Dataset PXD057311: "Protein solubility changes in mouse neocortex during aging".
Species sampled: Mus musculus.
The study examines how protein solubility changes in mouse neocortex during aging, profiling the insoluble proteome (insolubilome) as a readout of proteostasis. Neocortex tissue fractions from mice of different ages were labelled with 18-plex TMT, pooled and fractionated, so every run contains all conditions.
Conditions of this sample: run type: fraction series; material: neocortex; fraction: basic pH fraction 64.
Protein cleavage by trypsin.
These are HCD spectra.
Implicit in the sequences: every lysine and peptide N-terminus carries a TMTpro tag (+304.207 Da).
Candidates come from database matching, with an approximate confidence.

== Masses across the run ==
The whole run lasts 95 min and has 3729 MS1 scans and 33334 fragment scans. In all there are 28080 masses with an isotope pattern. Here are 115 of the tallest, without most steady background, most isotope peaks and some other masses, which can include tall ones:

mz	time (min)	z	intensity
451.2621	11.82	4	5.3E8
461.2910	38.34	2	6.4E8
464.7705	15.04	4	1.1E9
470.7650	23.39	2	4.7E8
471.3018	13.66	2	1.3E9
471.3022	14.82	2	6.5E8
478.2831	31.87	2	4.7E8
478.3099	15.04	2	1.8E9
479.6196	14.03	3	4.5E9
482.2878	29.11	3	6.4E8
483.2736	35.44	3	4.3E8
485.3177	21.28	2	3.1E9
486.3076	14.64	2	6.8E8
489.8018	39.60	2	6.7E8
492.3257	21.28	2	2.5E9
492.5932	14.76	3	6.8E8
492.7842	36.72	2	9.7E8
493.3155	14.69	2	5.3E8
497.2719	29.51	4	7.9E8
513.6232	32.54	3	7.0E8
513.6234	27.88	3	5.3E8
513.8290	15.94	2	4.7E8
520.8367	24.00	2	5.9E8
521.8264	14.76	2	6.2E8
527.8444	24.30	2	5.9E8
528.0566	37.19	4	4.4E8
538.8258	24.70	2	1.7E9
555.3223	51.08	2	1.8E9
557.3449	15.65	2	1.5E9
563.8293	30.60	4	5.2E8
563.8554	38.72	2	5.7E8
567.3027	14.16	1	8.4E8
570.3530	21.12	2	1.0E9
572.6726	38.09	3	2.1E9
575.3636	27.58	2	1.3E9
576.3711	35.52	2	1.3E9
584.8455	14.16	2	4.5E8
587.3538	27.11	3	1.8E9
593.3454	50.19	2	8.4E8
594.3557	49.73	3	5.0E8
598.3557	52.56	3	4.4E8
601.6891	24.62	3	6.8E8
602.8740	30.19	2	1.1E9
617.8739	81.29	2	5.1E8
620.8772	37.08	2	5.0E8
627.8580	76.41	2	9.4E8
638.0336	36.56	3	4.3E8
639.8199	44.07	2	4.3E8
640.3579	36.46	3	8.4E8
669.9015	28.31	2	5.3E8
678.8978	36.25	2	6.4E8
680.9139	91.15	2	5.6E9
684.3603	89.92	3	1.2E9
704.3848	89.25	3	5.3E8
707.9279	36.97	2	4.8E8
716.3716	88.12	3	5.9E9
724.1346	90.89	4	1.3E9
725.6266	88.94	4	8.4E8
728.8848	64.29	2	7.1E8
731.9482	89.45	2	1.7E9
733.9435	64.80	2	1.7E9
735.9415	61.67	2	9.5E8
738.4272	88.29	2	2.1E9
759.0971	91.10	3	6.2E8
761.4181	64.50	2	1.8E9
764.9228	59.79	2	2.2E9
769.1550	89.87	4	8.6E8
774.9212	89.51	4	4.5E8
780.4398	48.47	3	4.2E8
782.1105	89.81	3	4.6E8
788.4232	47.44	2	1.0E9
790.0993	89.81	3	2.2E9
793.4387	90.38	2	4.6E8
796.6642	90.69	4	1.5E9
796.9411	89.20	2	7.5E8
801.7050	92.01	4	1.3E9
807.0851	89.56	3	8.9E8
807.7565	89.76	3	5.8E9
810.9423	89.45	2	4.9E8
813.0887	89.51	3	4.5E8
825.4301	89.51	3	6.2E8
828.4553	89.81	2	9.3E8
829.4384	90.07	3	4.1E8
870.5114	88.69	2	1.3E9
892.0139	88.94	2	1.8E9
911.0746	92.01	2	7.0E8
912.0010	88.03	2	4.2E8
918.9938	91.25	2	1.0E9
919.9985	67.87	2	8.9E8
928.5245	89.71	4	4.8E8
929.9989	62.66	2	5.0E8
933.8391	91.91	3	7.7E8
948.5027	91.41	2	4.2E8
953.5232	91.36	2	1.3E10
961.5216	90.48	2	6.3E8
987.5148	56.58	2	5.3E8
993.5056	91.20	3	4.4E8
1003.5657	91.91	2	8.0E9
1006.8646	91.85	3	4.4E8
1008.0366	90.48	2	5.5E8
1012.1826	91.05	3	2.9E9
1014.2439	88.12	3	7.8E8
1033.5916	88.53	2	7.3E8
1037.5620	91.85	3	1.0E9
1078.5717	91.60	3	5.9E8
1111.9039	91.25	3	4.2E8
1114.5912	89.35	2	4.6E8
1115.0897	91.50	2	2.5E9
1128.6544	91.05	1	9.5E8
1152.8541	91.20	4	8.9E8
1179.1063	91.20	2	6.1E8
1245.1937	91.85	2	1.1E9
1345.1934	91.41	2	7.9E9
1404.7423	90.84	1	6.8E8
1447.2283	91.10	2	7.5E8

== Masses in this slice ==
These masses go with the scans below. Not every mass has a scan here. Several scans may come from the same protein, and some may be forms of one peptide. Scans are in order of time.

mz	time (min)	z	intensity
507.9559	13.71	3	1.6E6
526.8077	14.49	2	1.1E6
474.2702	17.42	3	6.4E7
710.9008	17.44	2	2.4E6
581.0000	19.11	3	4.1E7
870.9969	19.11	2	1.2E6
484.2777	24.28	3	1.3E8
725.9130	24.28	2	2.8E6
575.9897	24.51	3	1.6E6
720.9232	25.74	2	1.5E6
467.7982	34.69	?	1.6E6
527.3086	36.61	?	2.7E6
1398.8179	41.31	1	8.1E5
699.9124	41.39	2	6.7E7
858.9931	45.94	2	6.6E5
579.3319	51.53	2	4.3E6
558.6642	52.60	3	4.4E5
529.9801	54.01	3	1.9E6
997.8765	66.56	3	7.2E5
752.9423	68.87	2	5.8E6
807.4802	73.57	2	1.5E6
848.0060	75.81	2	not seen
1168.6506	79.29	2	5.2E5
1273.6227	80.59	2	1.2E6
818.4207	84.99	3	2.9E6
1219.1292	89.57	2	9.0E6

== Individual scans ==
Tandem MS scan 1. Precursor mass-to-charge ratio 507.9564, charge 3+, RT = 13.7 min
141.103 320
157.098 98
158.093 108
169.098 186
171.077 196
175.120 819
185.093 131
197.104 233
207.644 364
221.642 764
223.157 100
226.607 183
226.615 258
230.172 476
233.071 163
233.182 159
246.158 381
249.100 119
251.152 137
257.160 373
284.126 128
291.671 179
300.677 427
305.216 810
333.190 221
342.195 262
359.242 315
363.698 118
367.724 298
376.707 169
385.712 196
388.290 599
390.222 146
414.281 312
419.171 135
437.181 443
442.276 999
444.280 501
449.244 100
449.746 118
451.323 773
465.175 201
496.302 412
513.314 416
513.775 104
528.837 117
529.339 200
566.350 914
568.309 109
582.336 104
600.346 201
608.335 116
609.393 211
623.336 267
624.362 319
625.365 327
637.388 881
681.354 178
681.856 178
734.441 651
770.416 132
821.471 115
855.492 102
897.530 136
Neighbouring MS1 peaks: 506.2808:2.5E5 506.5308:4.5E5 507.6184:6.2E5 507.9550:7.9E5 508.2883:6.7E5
Leading candidate: HASTSPADK (high)
From: E3 ubiquitin-protein ligase UBR4 (Ubr4, A2AN08)
Ion assignments:
- int PA-CO, 141.103
- int SP-CO, 157.098
- int PA, 169.098
- int SP, 185.093
- b1^2+, 221.642
- b2^2+, 257.160
- int PAD, 284.126
- b3-H2O^2+, 291.671
- b3^2+, 300.677
- cleaved tag, 305.216
- b4-H2O^2+, 342.195
- y4^2+, 367.724
- b5-H2O^2+, 385.712
- a1, 414.281
- b1, 442.276
- y1, 451.323
- b2, 513.314
- y2, 566.350
- b3-H2O, 582.336
- b3, 600.346
- y3, 637.388
- y4, 734.441
- b5-H2O, 770.416
- y5, 821.471

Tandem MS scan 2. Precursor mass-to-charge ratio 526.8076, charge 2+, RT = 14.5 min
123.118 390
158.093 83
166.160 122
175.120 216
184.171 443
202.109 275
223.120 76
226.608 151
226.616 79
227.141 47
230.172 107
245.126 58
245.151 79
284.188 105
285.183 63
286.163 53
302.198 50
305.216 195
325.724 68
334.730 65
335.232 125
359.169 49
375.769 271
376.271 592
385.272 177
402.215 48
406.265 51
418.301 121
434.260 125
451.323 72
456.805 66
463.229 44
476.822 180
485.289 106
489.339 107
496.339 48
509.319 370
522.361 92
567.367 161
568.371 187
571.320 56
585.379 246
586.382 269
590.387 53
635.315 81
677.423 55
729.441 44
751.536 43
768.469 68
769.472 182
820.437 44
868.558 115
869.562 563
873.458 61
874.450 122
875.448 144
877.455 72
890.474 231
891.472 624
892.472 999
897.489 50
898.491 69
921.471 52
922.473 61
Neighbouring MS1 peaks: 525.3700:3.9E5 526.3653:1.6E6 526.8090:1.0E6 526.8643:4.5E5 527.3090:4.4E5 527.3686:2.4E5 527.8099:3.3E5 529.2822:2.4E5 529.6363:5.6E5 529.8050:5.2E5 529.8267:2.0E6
Leading candidate: IATSNSR (high)
From: NACHT and WD repeat domain-containing protein 2 (Nwd2, Q6P5U7)
Ion assignments:
- y1-NH3, 158.093
- y1, 175.120
- y2-NH3, 245.126
- cleaved tag, 305.216
- y3-NH3, 359.169
- b1, 418.301
- y4, 463.229
- b2, 489.339
- b3, 590.387
- y6, 635.315
- b4, 677.423

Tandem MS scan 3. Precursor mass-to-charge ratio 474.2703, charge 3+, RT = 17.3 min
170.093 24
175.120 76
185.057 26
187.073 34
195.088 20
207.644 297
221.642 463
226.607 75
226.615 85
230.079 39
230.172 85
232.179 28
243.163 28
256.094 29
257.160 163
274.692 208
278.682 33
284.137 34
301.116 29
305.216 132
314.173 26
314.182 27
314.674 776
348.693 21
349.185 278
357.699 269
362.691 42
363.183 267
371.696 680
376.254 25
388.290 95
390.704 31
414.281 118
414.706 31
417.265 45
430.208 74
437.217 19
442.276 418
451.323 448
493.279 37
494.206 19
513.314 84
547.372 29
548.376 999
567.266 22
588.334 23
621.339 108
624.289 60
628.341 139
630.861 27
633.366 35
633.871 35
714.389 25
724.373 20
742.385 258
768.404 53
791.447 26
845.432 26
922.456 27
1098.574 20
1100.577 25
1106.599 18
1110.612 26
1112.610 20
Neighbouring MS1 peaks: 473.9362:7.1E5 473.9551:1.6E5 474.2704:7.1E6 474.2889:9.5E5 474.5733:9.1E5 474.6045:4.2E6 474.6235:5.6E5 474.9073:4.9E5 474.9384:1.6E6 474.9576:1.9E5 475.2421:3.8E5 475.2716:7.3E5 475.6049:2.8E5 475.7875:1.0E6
Leading candidate: HADNMPK (very high)
From: Nck-associated protein 1 (Nckap1, P28660)
Ion assignments:
- int AD, 187.073
- b1^2+, 221.642
- int DN, 230.079
- b2^2+, 257.160
- y2^2+, 274.692
- int ADN, 301.116
- cleaved tag, 305.216
- b3^2+, 314.674
- b4-H2O^2+, 362.691
- b4-NH3^2+, 363.183
- b4^2+, 371.696
- a1, 414.281
- b5^2+, 437.217
- b1, 442.276
- y1, 451.323
- b2, 513.314
- y2, 548.376
- b3, 628.341
- a4, 714.389
- b4-H2O, 724.373
- b4, 742.385

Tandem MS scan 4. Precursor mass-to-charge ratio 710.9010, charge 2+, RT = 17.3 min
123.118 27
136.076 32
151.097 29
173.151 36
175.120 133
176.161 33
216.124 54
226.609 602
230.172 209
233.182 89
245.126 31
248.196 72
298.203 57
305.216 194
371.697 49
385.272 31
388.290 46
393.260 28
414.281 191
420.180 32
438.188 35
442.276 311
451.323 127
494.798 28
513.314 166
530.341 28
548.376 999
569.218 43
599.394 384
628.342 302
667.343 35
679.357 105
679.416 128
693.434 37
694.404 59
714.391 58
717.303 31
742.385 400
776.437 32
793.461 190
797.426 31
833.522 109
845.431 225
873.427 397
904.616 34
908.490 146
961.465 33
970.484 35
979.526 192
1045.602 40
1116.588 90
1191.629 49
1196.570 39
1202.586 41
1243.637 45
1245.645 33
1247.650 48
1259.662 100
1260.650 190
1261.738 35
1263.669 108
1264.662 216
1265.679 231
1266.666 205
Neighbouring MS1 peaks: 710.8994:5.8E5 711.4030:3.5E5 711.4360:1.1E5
Same neutral mass as scan 3, in a different charge state and at about the same time. Recurring here: scan 3's b1, b2, b3, b4, b4^2+, y1 and y2.
Leading candidate: HADNMPK (very high)
From: Nck-associated protein 1 (Nckap1, P28660)
Ion assignments:
- cleaved tag, 305.216
- b4^2+, 371.697
- a1, 414.281
- b1, 442.276
- y1, 451.323
- b2, 513.314
- y2, 548.376
- b3, 628.342
- y3, 679.416
- a4, 714.391
- b4, 742.385
- y4-NH3, 776.437
- y4, 793.461
- a5, 845.431
- b5, 873.427
- y5, 908.490
- b6, 970.484
- y6, 979.526

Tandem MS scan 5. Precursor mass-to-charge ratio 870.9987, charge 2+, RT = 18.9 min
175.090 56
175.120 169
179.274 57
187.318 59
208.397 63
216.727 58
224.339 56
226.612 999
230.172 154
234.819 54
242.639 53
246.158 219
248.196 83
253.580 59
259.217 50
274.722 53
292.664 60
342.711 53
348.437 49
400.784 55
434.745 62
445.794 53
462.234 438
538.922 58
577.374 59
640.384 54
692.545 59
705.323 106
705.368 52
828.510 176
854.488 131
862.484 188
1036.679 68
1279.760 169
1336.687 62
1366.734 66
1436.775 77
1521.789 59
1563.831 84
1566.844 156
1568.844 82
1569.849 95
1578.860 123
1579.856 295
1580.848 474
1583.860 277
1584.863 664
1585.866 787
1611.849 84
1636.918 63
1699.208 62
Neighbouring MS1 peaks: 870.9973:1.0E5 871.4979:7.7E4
Leading candidate: AKVEQDSEAR (high)
From: Serine beta-lactamase-like protein LACTB, mitochondrial (Lactb, Q9EP89)
Ion assignments:
- y1, 175.120
- y2, 246.158
- y4, 462.234
- b6^2+, 640.384
- y6, 705.323
- prec-NH3^2+, 862.484
- b4, 1036.679
- b6, 1279.760

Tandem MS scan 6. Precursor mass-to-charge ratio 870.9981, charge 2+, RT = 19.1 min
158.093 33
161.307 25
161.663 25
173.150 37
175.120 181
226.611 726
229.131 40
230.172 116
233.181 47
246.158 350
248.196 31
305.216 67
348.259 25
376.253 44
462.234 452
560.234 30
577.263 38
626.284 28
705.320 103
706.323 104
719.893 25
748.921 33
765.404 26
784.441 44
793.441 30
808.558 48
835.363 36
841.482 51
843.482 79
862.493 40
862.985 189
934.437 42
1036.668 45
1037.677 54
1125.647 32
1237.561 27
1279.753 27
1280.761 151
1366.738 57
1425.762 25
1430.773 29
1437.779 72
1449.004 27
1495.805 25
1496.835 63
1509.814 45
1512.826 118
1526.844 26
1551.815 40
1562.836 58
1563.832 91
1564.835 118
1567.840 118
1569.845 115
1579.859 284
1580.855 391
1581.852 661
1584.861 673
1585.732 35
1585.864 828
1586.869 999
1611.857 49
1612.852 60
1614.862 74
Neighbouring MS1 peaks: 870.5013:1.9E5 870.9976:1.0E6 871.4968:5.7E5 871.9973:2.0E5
Same precursor as scan 5 and at about the same time. Shared peaks include scan 5's b4, b6, y1, y2, y4 and y6.
Leading candidate: AKVEQDSEAR (very high)
From: Serine beta-lactamase-like protein LACTB, mitochondrial (Lactb, Q9EP89)
Ion assignments:
- y1-NH3, 158.093
- y1, 175.120
- y2-NH3, 229.131
- y2, 246.158
- cleaved tag, 305.216
- a1, 348.259
- b1, 376.253
- y4, 462.234
- y5-NH3, 560.234
- y5, 577.263
- y6, 705.320
- b2, 808.558
- b4, 1036.668
- b4 iso1, 1037.677
- b6, 1279.753

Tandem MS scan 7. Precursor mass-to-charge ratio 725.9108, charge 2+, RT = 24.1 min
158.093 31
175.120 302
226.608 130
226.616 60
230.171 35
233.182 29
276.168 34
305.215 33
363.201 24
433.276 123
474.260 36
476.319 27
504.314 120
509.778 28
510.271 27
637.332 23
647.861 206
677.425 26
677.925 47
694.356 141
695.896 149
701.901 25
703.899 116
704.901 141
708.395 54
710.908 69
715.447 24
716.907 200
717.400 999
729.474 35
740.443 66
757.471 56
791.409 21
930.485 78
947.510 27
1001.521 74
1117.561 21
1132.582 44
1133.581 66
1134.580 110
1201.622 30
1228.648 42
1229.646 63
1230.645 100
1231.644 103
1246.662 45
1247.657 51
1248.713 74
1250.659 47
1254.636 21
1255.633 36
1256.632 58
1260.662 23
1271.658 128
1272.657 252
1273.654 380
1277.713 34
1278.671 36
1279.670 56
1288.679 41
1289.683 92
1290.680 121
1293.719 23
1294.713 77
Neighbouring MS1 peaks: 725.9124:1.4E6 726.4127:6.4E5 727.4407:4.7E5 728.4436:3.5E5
Leading candidate: QAPRPSFSTR (very high)
From: Synaptopodin (Synpo, Q8CC35)
Ion assignments:
- y1-NH3, 158.093
- y1, 175.120
- y2, 276.168
- cleaved tag, 305.215
- y3, 363.201
- b1, 433.276
- y8^2+, 474.260
- a2, 476.319
- b2, 504.314
- y9^2+, 509.778
- y4, 510.271
- y6, 694.356
- prec-H2O^2+, 716.907
- prec-NH3^2+, 717.400
- a4, 729.474
- b4-NH3, 740.443
- b4, 757.471
- y8-NH3, 930.485
- y8, 947.510
- y9-NH3, 1001.521

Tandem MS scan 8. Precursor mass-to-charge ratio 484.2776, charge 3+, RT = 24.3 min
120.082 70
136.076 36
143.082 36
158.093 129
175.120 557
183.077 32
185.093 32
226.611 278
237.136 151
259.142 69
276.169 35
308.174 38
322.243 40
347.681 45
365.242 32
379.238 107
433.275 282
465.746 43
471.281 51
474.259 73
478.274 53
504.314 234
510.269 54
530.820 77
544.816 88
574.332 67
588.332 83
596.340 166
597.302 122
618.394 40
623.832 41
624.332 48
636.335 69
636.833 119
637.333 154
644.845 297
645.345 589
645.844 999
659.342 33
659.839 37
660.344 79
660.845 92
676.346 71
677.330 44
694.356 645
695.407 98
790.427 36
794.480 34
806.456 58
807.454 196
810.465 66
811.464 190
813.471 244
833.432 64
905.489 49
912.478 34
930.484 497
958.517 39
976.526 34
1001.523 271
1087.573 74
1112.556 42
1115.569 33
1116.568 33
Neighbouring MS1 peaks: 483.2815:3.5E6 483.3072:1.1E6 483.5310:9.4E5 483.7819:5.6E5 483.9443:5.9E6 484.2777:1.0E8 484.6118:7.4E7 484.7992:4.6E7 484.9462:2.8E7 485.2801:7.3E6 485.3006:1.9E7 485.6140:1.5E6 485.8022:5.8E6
The same neutral mass as scan 7, at another charge and at about the same time. The peaks in common include that scan's b1, b2, y1, y2, y4, y6 and y8^2+.
Leading candidate: QAPRPSFSTR (very high)
From: Synaptopodin (Synpo, Q8CC35)
Ion assignments:
- imm. F, 120.082
- y1-NH3, 158.093
- y1, 175.120
- int PS, 185.093
- y2-NH3, 259.142
- y2, 276.169
- y6^2+, 347.681
- b4^2+, 379.238
- b1, 433.275
- y8-NH3^2+, 465.746
- b6^2+, 471.281
- y8^2+, 474.259
- prec-H2O^3+, 478.274
- b2, 504.314
- y4, 510.269
- b7^2+, 544.816
- b8^2+, 588.332
- y5, 597.302
- y6-H2O, 676.346
- y6-NH3, 677.330
- y6, 694.356
- y7-NH3, 833.432
- y8-NH3, 930.484
- y9-NH3, 1001.523

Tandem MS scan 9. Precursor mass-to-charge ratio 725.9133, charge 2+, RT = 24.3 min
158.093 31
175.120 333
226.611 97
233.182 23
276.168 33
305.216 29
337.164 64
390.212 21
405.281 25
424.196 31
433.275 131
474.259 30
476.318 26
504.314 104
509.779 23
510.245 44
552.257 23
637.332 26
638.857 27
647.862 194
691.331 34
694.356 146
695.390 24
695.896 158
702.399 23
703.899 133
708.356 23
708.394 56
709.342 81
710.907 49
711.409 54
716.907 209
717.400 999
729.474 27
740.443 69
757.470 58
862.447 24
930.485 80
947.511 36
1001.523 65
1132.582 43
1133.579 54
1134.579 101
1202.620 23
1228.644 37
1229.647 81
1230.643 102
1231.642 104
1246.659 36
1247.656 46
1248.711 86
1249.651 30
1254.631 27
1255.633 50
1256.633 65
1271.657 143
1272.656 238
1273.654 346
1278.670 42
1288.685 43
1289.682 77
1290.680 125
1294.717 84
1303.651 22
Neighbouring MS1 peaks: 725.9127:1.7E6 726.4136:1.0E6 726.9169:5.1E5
The same neutral mass as scan 8, at another charge and at about the same time. The peaks in common include that scan's b1, b2, y1, y2, y6 and y8^2+.
Leading candidate: QAPRPSFSTR (very high)
From: Synaptopodin (Synpo, Q8CC35)
Ion assignments:
- y1-NH3, 158.093
- y1, 175.120
- y2, 276.168
- cleaved tag, 305.216
- a1, 405.281
- b1, 433.275
- y8^2+, 474.259
- a2, 476.318
- b2, 504.314
- y9^2+, 509.779
- b9^2+, 638.857
- y6, 694.356
- prec-H2O^2+, 716.907
- prec-NH3^2+, 717.400
- a4, 729.474
- b4-NH3, 740.443
- b4, 757.470
- y8-NH3, 930.485
- y8, 947.511
- y9-NH3, 1001.523

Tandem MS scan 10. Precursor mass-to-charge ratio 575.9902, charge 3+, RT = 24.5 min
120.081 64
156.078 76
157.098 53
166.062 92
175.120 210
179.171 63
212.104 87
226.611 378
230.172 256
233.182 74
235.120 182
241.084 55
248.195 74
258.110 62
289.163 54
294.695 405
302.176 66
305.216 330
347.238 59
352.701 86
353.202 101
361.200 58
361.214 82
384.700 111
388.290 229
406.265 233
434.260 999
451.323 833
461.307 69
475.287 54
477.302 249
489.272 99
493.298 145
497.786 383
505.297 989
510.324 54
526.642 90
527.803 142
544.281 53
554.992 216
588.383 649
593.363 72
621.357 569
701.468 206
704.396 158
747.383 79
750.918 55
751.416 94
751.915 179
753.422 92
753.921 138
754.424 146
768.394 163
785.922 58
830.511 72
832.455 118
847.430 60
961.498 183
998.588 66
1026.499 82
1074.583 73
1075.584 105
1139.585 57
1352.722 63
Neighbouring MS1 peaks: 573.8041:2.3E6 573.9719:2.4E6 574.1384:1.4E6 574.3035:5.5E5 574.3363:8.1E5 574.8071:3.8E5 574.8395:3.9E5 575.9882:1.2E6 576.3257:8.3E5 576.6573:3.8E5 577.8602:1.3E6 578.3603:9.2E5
Leading candidate: TSQM[Oxidation]QELHK (very high)
From: U4/U6 small nuclear ribonucleoprotein Prp4 (Prpf4, Q9DAW6)
Ion assignments:
- y2^2+, 294.695
- cleaved tag, 305.216
- b1, 406.265
- y1, 451.323
- b2-H2O, 475.287
- b2, 493.298
- y2, 588.383
- a3, 593.363
- b3, 621.357
- y3, 701.468
- b4-CH4SO, 704.396
- b4, 768.394
- y4, 830.511
- b5-CH4SO, 832.455
- b6-CH4SO, 961.498
- b7-CH4SO, 1074.583

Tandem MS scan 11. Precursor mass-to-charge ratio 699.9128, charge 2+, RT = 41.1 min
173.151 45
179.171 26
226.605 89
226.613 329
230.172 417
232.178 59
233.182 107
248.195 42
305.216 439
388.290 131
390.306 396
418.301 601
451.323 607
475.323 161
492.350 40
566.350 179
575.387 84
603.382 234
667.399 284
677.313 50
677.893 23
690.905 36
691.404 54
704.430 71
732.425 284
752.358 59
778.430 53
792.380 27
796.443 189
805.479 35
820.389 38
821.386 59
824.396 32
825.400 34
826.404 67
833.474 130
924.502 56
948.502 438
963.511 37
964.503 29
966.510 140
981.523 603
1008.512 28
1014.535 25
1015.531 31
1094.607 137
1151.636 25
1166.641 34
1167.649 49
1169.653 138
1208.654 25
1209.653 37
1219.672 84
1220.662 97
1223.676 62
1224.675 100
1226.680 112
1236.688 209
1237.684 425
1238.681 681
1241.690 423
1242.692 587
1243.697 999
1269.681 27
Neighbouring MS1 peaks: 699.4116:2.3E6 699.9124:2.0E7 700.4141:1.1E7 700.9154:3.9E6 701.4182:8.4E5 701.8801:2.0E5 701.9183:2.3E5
Leading candidate: IGQETDK (high) or LGQETDK (very low)
The I/L forms fit the peaks equally well.
From: Nck-associated protein 1 (Nckap1, P28660) (or a close relative)
Ion assignments (top candidate):
- cleaved tag, 305.216
- a1, 390.306
- b1, 418.301
- y1, 451.323
- b2, 475.323
- y2, 566.350
- a3, 575.387
- b3, 603.382
- y3, 667.399
- prec-H2O^2+, 690.905
- prec-NH3^2+, 691.404
- a4, 704.430
- b4, 732.425
- y4-H2O, 778.430
- y4, 796.443
- a5, 805.479
- b5, 833.474
- y5, 924.502
- b6, 948.502
- y6-H2O, 963.511
- y6-NH3, 964.503
- y6, 981.523

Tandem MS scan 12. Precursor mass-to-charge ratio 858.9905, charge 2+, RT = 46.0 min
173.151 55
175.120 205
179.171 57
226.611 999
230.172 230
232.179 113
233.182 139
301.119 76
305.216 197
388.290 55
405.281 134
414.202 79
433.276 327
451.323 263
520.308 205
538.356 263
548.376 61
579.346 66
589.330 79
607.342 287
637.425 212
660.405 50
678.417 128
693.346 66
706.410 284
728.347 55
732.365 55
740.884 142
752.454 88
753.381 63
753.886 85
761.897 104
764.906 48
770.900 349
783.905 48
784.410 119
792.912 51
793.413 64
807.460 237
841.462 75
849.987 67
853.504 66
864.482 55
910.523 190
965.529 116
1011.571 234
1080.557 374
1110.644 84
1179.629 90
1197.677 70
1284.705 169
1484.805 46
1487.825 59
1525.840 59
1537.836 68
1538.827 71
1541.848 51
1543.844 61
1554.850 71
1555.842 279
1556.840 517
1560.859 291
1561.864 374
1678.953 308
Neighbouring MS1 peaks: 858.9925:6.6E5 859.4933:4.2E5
Leading candidate: QSSVTGTDVSK (very high)
From: Rho GTPase-activating protein 20 (Arhgap20, Q6IFT4)
Ion assignments:
- cleaved tag, 305.216
- a1, 405.281
- b1, 433.276
- y1, 451.323
- b2, 520.308
- y2, 538.356
- a3, 579.346
- b3-H2O, 589.330
- b3, 607.342
- y3, 637.425
- a4, 678.417
- b4, 706.410
- y4, 752.454
- b5, 807.460
- prec-H2O^2+, 849.987
- y5, 853.504
- b6, 864.482
- y6, 910.523
- b7, 965.529
- y7, 1011.571
- b8, 1080.557
- y8, 1110.644
- b9, 1179.629
- y9, 1197.677
- y10, 1284.705

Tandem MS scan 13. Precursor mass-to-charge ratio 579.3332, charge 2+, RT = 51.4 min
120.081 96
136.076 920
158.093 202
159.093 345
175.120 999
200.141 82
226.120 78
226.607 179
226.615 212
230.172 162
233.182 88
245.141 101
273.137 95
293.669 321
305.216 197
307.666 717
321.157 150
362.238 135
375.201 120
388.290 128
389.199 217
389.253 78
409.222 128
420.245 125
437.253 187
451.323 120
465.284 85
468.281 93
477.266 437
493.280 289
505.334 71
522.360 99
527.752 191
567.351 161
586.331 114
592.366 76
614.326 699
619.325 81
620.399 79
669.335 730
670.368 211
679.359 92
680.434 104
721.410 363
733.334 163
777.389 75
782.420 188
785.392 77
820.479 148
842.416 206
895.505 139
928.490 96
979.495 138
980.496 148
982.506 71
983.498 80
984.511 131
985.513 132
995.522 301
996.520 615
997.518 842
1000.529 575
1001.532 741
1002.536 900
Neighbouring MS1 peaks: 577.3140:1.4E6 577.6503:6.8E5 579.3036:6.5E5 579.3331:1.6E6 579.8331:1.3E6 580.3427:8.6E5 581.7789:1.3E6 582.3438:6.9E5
Leading candidate: SLSEVYR (very high)
From: HECT-type E3 ubiquitin transferase (Herc1, E9PZP8)
Ion assignments:
- imm. Y, 136.076
- y1-NH3, 158.093
- y1, 175.120
- cleaved tag, 305.216
- y2-NH3, 321.157
- y6-NH3^2+, 375.201
- y3, 437.253
- b2, 505.334
- b3, 592.366
- b4, 721.410
- b5, 820.479

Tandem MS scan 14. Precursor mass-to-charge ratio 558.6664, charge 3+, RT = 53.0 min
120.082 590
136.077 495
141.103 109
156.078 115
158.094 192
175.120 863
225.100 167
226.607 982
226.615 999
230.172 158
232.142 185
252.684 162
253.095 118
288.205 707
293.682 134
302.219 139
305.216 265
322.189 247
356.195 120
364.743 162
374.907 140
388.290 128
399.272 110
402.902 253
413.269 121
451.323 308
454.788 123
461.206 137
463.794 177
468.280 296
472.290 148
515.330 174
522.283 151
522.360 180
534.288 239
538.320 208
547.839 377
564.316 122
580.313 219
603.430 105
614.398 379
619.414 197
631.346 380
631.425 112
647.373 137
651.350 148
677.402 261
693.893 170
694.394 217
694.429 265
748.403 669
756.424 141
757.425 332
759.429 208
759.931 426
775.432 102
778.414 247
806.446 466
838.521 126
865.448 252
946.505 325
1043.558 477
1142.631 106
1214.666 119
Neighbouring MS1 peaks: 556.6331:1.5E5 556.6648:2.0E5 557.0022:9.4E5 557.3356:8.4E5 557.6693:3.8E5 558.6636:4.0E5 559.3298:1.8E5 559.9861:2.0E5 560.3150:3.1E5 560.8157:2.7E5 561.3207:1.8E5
Leading candidate: RAVPPTPAYELR (very high)
From: Malonyl-CoA decarboxylase, mitochondrial (Mlycd, Q99J39)
Ion assignments:
- imm. Y, 136.077
- y1-NH3, 158.094
- y1, 175.120
- y2, 288.205
- cleaved tag, 305.216
- b4^2+, 364.743
- b5^2+, 413.269
- b6-H2O^2+, 454.788
- int PAYE, 461.206
- b6^2+, 463.794
- b2-NH3, 515.330
- y9^2+, 522.283
- b8^2+, 547.839
- y4, 580.313
- a3, 603.430
- b3-NH3, 614.398
- b3, 631.425
- y5, 651.350
- b10^2+, 693.893
- b10^2+ iso1, 694.394
- y6, 748.403
- y8, 946.505
- y9, 1043.558
- y10, 1142.631

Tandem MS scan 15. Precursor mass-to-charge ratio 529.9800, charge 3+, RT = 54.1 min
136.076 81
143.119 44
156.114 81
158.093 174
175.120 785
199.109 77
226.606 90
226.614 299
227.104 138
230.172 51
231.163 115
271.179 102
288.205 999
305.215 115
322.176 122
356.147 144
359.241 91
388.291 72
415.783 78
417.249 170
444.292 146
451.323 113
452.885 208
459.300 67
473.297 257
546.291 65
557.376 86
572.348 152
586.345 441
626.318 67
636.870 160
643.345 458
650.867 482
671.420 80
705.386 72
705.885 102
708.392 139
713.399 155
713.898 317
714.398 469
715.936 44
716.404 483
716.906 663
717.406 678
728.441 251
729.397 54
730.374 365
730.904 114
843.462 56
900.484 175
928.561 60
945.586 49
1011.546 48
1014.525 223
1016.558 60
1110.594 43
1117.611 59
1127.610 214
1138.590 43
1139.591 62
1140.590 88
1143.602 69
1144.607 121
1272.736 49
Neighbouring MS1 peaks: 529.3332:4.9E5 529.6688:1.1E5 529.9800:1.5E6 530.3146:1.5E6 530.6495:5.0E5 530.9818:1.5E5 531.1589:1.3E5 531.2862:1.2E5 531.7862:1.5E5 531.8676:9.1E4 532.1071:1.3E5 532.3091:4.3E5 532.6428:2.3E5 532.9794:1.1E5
Leading candidate: RINGLSPEEIR (very high)
From: Katanin p60 ATPase-containing subunit A-like 1 (Katnal1, Q8K0T4)
Ion assignments:
- y1-NH3, 158.093
- y1, 175.120
- int PE-CO, 199.109
- int PE, 227.104
- b1^2+, 231.163
- y2-NH3, 271.179
- y2, 288.205
- cleaved tag, 305.215
- y5^2+, 322.176
- int PEE, 356.147
- y3, 417.249
- b6^2+, 473.297
- y4, 546.291
- b2-NH3, 557.376
- b8^2+, 586.345
- y5-NH3, 626.318
- y5, 643.345
- b9^2+, 650.867
- b3-NH3, 671.420
- b4-NH3, 728.441
- y6, 730.374
- y7, 843.462
- y8, 900.484
- b6-NH3, 928.561
- b6, 945.586
- y9, 1014.525
- y10-NH3, 1110.594
- y10, 1127.610

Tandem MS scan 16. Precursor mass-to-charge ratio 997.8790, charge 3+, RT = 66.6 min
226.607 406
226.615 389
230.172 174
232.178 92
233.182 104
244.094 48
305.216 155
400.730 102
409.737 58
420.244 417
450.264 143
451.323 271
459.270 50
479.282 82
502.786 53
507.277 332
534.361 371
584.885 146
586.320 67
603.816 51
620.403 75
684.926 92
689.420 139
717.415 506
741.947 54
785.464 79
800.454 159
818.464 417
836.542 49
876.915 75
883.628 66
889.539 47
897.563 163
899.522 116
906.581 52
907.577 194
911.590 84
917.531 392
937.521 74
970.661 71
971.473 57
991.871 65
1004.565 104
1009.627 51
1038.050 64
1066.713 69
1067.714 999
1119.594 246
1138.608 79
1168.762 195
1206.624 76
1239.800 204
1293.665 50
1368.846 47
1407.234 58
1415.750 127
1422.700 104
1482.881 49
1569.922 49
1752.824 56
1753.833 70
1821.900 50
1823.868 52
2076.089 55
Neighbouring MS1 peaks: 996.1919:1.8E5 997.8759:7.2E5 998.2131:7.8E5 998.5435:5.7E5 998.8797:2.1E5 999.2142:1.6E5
Leading candidate: DSPITVSDSSESNEATPSKK (very high)
From: NACHT and WD repeat domain-containing protein 2 (Nwd2, Q6P5U7)
Ion assignments:
- int NE, 244.094
- cleaved tag, 305.216
- b1, 420.244
- y1, 451.323
- a2, 479.282
- b2, 507.277
- y4^2+, 534.361
- y5^2+, 584.885
- b3-H2O, 586.320
- y6^2+, 620.403
- y7^2+, 684.926
- a4, 689.420
- b4, 717.415
- y8^2+, 741.947
- y9^2+, 785.464
- b5-H2O, 800.454
- b5, 818.464
- y2, 883.628
- a6, 889.539
- b6-H2O, 899.522
- b6, 917.531
- y3, 970.661
- prec-H2O^3+, 991.871
- b7, 1004.565
- y14^2+, 1038.050
- y4, 1067.714
- b8, 1119.594
- y5, 1168.762
- b9, 1206.624
- y6, 1239.800
- b10, 1293.665
- y7, 1368.846
- b11, 1422.700
- y8, 1482.881
- y9, 1569.922
- b14, 1752.824
- b14 iso1, 1753.833
- b15, 1823.868

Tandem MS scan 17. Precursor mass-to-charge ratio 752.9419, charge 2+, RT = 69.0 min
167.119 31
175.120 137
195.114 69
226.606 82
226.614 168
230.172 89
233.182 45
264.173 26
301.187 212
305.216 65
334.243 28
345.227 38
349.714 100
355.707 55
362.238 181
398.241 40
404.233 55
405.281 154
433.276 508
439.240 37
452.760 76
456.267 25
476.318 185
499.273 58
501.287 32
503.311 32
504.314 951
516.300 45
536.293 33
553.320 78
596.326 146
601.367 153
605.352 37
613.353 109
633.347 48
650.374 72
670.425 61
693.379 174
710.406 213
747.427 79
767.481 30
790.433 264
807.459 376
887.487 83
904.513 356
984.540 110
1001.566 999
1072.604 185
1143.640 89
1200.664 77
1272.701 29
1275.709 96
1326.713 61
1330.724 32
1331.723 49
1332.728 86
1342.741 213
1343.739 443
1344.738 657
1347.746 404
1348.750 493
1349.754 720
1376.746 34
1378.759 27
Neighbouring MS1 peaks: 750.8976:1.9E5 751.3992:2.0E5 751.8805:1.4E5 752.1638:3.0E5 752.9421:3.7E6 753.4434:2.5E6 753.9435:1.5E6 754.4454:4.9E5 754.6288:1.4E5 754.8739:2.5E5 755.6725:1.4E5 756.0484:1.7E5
Leading candidate: GAAPPPPPPMIR (very high)
From: WAS/WASL-interacting protein family member 2 (Wipf2, Q6PEV3)
Ion assignments:
- int PP-CO, 167.119
- y1, 175.120
- int PP, 195.114
- cleaved tag, 305.216
- a1, 334.243
- y6^2+, 355.707
- b1, 362.238
- y7^2+, 404.233
- a2, 405.281
- b2, 433.276
- int PPMI, 439.240
- y8^2+, 452.760
- a3, 476.318
- y4-NH3, 499.273
- y9^2+, 501.287
- b3, 504.314
- y4, 516.300
- int PPPMI, 536.293
- y5-NH3, 596.326
- b4, 601.367
- y5, 613.353
- int PPPPMI, 633.347
- y6-NH3, 693.379
- y6, 710.406
- y7-NH3, 790.433
- y7, 807.459
- y8-NH3, 887.487
- y8, 904.513
- y9-NH3, 984.540
- y9, 1001.566
- y10, 1072.604
- y11, 1143.640

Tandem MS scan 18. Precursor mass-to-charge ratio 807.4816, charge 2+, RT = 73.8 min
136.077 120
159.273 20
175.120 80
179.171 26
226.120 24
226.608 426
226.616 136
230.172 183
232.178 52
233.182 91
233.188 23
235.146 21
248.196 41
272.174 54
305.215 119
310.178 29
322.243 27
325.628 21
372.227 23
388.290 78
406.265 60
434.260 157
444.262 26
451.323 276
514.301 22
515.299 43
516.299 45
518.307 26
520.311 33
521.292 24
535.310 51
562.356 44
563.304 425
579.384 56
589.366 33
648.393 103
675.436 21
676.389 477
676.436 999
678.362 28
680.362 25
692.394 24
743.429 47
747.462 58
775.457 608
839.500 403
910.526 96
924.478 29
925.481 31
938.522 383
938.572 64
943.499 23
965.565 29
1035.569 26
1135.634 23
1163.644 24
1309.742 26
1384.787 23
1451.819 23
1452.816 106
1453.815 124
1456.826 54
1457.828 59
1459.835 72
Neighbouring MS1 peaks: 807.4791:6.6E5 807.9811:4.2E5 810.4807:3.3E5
Leading candidate: EEIVYPQK (very high)
From: Solute carrier family 53 member 1 (Xpr1, Q9Z0U0)
Ion assignments:
- imm. Y, 136.077
- int PQ, 226.120
- cleaved tag, 305.215
- a1, 406.265
- b1, 434.260
- y1, 451.323
- a2, 535.310
- y2-NH3, 562.356
- b2, 563.304
- y2, 579.384
- a3, 648.393
- b3, 676.389
- y3, 676.436
- a4, 747.462
- b4, 775.457
- y4, 839.500
- a5, 910.526
- b5, 938.522
- y5, 938.572
- b6, 1035.569
- a7, 1135.634
- b7, 1163.644

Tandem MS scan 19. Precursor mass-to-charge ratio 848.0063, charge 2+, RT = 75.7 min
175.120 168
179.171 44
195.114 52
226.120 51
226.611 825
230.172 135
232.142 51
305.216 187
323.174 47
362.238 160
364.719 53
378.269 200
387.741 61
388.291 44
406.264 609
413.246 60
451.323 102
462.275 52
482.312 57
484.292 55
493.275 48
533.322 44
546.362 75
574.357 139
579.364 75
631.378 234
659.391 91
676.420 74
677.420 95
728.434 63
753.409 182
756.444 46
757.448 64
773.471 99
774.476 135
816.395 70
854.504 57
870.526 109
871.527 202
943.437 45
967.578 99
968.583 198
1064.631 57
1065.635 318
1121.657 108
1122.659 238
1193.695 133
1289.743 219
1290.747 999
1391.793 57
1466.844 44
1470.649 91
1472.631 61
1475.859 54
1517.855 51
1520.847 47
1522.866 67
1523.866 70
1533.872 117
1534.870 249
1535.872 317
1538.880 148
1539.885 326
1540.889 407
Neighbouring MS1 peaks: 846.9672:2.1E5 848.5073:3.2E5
Leading candidate: TPAGPPPPPPPPLR (very high)
From: WAS/WASL-interacting protein family member 2 (Wipf2, Q6PEV3)
Ion assignments:
- y1, 175.120
- int PAG, 226.120
- cleaved tag, 305.216
- int PAGP, 323.174
- a1, 378.269
- b1, 406.264
- y4, 482.312
- y9^2+, 484.292
- a3, 546.362
- b3, 574.357
- y5, 579.364
- b4, 631.378
- y6-NH3, 659.391
- y6, 676.420
- b5, 728.434
- y7-NH3, 756.444
- y7, 773.471
- y8, 870.526
- y9, 967.578
- y10, 1064.631
- y11, 1121.657
- y13, 1289.743

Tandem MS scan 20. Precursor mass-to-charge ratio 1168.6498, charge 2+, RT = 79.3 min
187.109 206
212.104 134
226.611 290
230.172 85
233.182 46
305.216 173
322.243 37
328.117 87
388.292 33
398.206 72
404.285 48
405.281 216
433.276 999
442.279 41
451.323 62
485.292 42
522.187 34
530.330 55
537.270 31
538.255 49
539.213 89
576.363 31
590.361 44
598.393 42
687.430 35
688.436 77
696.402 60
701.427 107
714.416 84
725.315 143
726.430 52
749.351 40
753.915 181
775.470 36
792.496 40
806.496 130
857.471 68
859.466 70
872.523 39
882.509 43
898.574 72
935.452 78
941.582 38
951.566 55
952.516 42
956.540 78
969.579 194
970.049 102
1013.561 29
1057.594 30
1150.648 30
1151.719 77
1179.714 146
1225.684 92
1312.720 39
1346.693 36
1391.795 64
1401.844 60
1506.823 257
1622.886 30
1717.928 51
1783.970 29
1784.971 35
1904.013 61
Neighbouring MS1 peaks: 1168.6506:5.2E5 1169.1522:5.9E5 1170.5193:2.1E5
Leading candidate: QPPSPASKPLPDDPNPA (very high)
From: NF-kappa-B inhibitor beta (Nfkbib, Q60778)
Ion assignments:
- y2, 187.109
- int PN, 212.104
- cleaved tag, 305.216
- int PDD, 328.117
- y4, 398.206
- a1, 405.281
- b1, 433.276
- b2, 530.330
- int PPSPAS, 537.270
- int PLPDD, 538.255
- int PDDPN, 539.213
- int PASK, 688.436
- b4-H2O, 696.402
- b8^2+, 701.427
- b4, 714.416
- y7, 725.315
- b10^2+, 806.496
- int PSPASK, 872.523
- b6, 882.509
- int PASKPL, 898.574
- y9, 935.452
- y16^2+, 952.516
- b13^2+, 970.049
- b8, 1401.844
- y13, 1622.886
- y16, 1904.013

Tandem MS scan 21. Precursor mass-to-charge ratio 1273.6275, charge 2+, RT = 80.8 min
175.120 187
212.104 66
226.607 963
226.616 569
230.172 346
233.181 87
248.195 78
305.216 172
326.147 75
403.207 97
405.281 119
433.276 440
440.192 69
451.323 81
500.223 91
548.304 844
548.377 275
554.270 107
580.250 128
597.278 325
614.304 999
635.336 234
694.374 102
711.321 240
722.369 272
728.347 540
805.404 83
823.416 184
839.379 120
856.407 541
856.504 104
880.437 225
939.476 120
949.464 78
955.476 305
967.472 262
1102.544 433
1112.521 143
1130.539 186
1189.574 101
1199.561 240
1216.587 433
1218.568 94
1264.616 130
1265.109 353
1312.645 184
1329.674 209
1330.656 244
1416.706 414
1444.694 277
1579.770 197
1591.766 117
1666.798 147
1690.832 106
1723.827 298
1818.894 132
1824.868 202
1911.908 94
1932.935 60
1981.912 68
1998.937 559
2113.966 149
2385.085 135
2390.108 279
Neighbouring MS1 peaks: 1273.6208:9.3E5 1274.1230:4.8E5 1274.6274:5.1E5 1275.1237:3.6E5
Leading candidate: QDSSTGSYSINFVQNPNNNR (very high)
From: Tetratricopeptide repeat protein 1 (Ttc1, Q91Z38)
Ion assignments:
- y1, 175.120
- int NP, 212.104
- cleaved tag, 305.216
- int NPN, 326.147
- y3, 403.207
- a1, 405.281
- b1, 433.276
- int NPNN, 440.192
- y4-NH3, 500.223
- b2, 548.304
- y5-NH3, 597.278
- y5, 614.304
- b3, 635.336
- a4, 694.374
- y6-NH3, 711.321
- b4, 722.369
- y6, 728.347
- b5-H2O, 805.404
- b5, 823.416
- y7-NH3, 839.379
- y7, 856.407
- b6, 880.437
- a7, 939.476
- b7-H2O, 949.464
- y8, 955.476
- b7, 967.472
- y9, 1102.544
- b8-H2O, 1112.521
- b8, 1130.539
- b9-H2O, 1199.561
- y10, 1216.587
- prec-H2O^2+, 1264.616
- prec-NH3^2+, 1265.109
- b10-H2O, 1312.645
- y11, 1329.674
- b10, 1330.656
- y12, 1416.706
- b11, 1444.694
- y13, 1579.770
- b12, 1591.766
- y14, 1666.798
- b13, 1690.832
- y15, 1723.827
- b14, 1818.894
- y16, 1824.868
- y17, 1911.908
- b15, 1932.935
- y18-NH3, 1981.912
- y18, 1998.937
- y19, 2113.966

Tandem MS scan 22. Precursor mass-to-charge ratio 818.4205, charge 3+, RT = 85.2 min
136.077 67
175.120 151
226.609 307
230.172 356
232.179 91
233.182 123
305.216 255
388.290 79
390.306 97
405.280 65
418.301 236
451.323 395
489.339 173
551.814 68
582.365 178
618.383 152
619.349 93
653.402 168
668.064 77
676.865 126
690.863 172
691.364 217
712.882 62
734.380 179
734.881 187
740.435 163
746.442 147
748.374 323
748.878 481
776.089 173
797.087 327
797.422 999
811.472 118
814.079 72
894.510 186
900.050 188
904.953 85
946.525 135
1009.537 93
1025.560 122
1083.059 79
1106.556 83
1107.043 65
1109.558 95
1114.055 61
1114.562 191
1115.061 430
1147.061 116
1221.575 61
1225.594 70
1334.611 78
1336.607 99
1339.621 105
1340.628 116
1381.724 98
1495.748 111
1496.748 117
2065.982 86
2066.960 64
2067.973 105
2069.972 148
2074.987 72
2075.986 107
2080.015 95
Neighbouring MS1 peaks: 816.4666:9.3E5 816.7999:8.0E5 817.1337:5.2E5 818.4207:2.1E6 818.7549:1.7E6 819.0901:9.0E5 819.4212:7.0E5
Leading candidate: LAEQAERYDDM[Oxidation]ASAMK (very high)
From: 14-3-3 protein eta (Ywhah, P68510)
Ion assignments:
- imm. Y, 136.077
- cleaved tag, 305.216
- a1, 390.306
- b1, 418.301
- y1, 451.323
- b2, 489.339
- b7^2+, 551.814
- y2, 582.365
- b3, 618.383
- y3, 653.402
- b9^2+, 690.863
- b9^2+ iso1, 691.364
- y4, 740.435
- b4, 746.442
- b10^2+, 748.374
- b10^2+ iso1, 748.878
- prec-CH4SO^3+, 797.087
- y5, 811.472
- y6-CH4SO, 894.510
- b6, 946.525
- y7-CH4SO, 1009.537
- y9-NH3, 1334.611
- b10, 1495.748
- b10 iso1, 1496.748

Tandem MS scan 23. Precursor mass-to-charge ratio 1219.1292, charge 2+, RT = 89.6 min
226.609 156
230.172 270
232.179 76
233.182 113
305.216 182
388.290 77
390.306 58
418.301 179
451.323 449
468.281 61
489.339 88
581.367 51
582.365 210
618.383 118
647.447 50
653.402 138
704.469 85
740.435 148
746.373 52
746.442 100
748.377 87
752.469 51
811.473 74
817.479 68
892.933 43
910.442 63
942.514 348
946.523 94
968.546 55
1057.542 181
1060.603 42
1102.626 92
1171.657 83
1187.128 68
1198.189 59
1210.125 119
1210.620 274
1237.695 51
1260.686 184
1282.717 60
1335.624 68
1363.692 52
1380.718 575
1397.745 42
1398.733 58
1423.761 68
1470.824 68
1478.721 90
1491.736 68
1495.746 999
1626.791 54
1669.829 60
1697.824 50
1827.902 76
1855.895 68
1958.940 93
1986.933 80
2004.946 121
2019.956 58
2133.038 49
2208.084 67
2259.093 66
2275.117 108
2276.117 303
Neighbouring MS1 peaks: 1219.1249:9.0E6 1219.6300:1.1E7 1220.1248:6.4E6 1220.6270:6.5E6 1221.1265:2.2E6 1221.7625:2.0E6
Compared with scan 22, this peptide measures about 16.00 Da lighter. The peaks in common include scan 22's b6, b10, b10^2+, y1, y2, y3, y4 and y5.
Leading candidate: LAEQAERYDDMASAMK (very high)
From: 14-3-3 protein eta (Ywhah, P68510)
Ion assignments:
- cleaved tag, 305.216
- a1, 390.306
- b1, 418.301
- y1, 451.323
- b2, 489.339
- y2, 582.365
- b3, 618.383
- y3, 653.402
- y4, 740.435
- y10^2+, 746.373
- b4, 746.442
- b10^2+, 748.377
- y5, 811.473
- b5, 817.479
- b13^2+, 892.933
- y13^2+, 910.442
- y6, 942.514
- b6, 946.523
- y7, 1057.542
- b7, 1102.626
- prec-H2O^2+, 1210.125
- prec-NH3^2+, 1210.620
- y9, 1335.624
- b9-NH3, 1363.692
- b9, 1380.718
- b10-NH3, 1478.721
- y10, 1491.736
- b10, 1495.746
- b11, 1626.791
- a12, 1669.829
- b12, 1697.824
- a14, 1827.902
- b14, 1855.895
- a15, 1958.940
- b15, 1986.933
- y15, 2019.956

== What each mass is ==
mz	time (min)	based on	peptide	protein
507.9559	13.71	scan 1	HASTSPADK	Ubr4
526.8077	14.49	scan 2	IATSNSR	Nwd2
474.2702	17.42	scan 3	HADNMPK	Nckap1
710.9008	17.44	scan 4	HADNMPK	Nckap1
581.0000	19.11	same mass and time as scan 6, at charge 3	AKVEQDSEAR	Lactb
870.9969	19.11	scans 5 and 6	AKVEQDSEAR	Lactb
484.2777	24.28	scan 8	QAPRPSFSTR	Synpo
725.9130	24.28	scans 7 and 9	QAPRPSFSTR	Synpo
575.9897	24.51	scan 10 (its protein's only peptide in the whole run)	TSQM[Oxidation]QELHK	Prpf4 (rests on one peptide)
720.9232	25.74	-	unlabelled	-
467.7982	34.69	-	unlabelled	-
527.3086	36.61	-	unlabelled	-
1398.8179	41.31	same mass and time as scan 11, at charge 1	IGQETDK	Nckap1 (or a close relative)
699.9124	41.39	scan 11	IGQETDK	Nckap1 (or a close relative)
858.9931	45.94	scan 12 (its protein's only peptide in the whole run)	QSSVTGTDVSK	Arhgap20 (rests on one peptide)
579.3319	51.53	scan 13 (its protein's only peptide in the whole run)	SLSEVYR	Herc1 (rests on one peptide)
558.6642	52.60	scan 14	RAVPPTPAYELR	Mlycd
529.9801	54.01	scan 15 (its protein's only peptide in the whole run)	RINGLSPEEIR	Katnal1 (rests on one peptide)
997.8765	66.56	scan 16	DSPITVSDSSESNEATPSKK	Nwd2
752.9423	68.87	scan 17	GAAPPPPPPMIR	Wipf2
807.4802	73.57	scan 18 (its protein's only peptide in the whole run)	EEIVYPQK	Xpr1 (rests on one peptide)
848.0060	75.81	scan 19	TPAGPPPPPPPPLR	Wipf2
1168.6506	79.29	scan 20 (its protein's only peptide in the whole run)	QPPSPASKPLPDDPNPA	Nfkbib (rests on one peptide)
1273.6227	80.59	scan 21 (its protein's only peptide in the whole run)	QDSSTGSYSINFVQNPNNNR	Ttc1 (rests on one peptide)
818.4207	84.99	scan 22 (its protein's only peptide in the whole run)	LAEQAERYDDM[Oxidation]ASAMK	Ywhah (rests on one peptide)
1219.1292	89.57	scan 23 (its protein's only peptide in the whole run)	LAEQAERYDDMASAMK	Ywhah (rests on one peptide)

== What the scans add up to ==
- Scans 2 and 16: 2 peptides of NACHT and WD repeat domain-containing protein 2 (Nwd2, Q6P5U7). These scans cover residues 1657-1663 and 1700-1719 of its 1742 residues.
- Scans 3, 4 and 11: 2 peptides of Nck-associated protein 1 (Nckap1, P28660). These scans cover residues 388-394 and 1069-1075 of its 1128 residues. 1 of the peptides could also come from a close relative.
- Scans 17 and 19: 2 peptides of WAS/WASL-interacting protein family member 2 (Wipf2, Q6PEV3). These scans cover residues 322-333 and 366-379 of its 440 residues.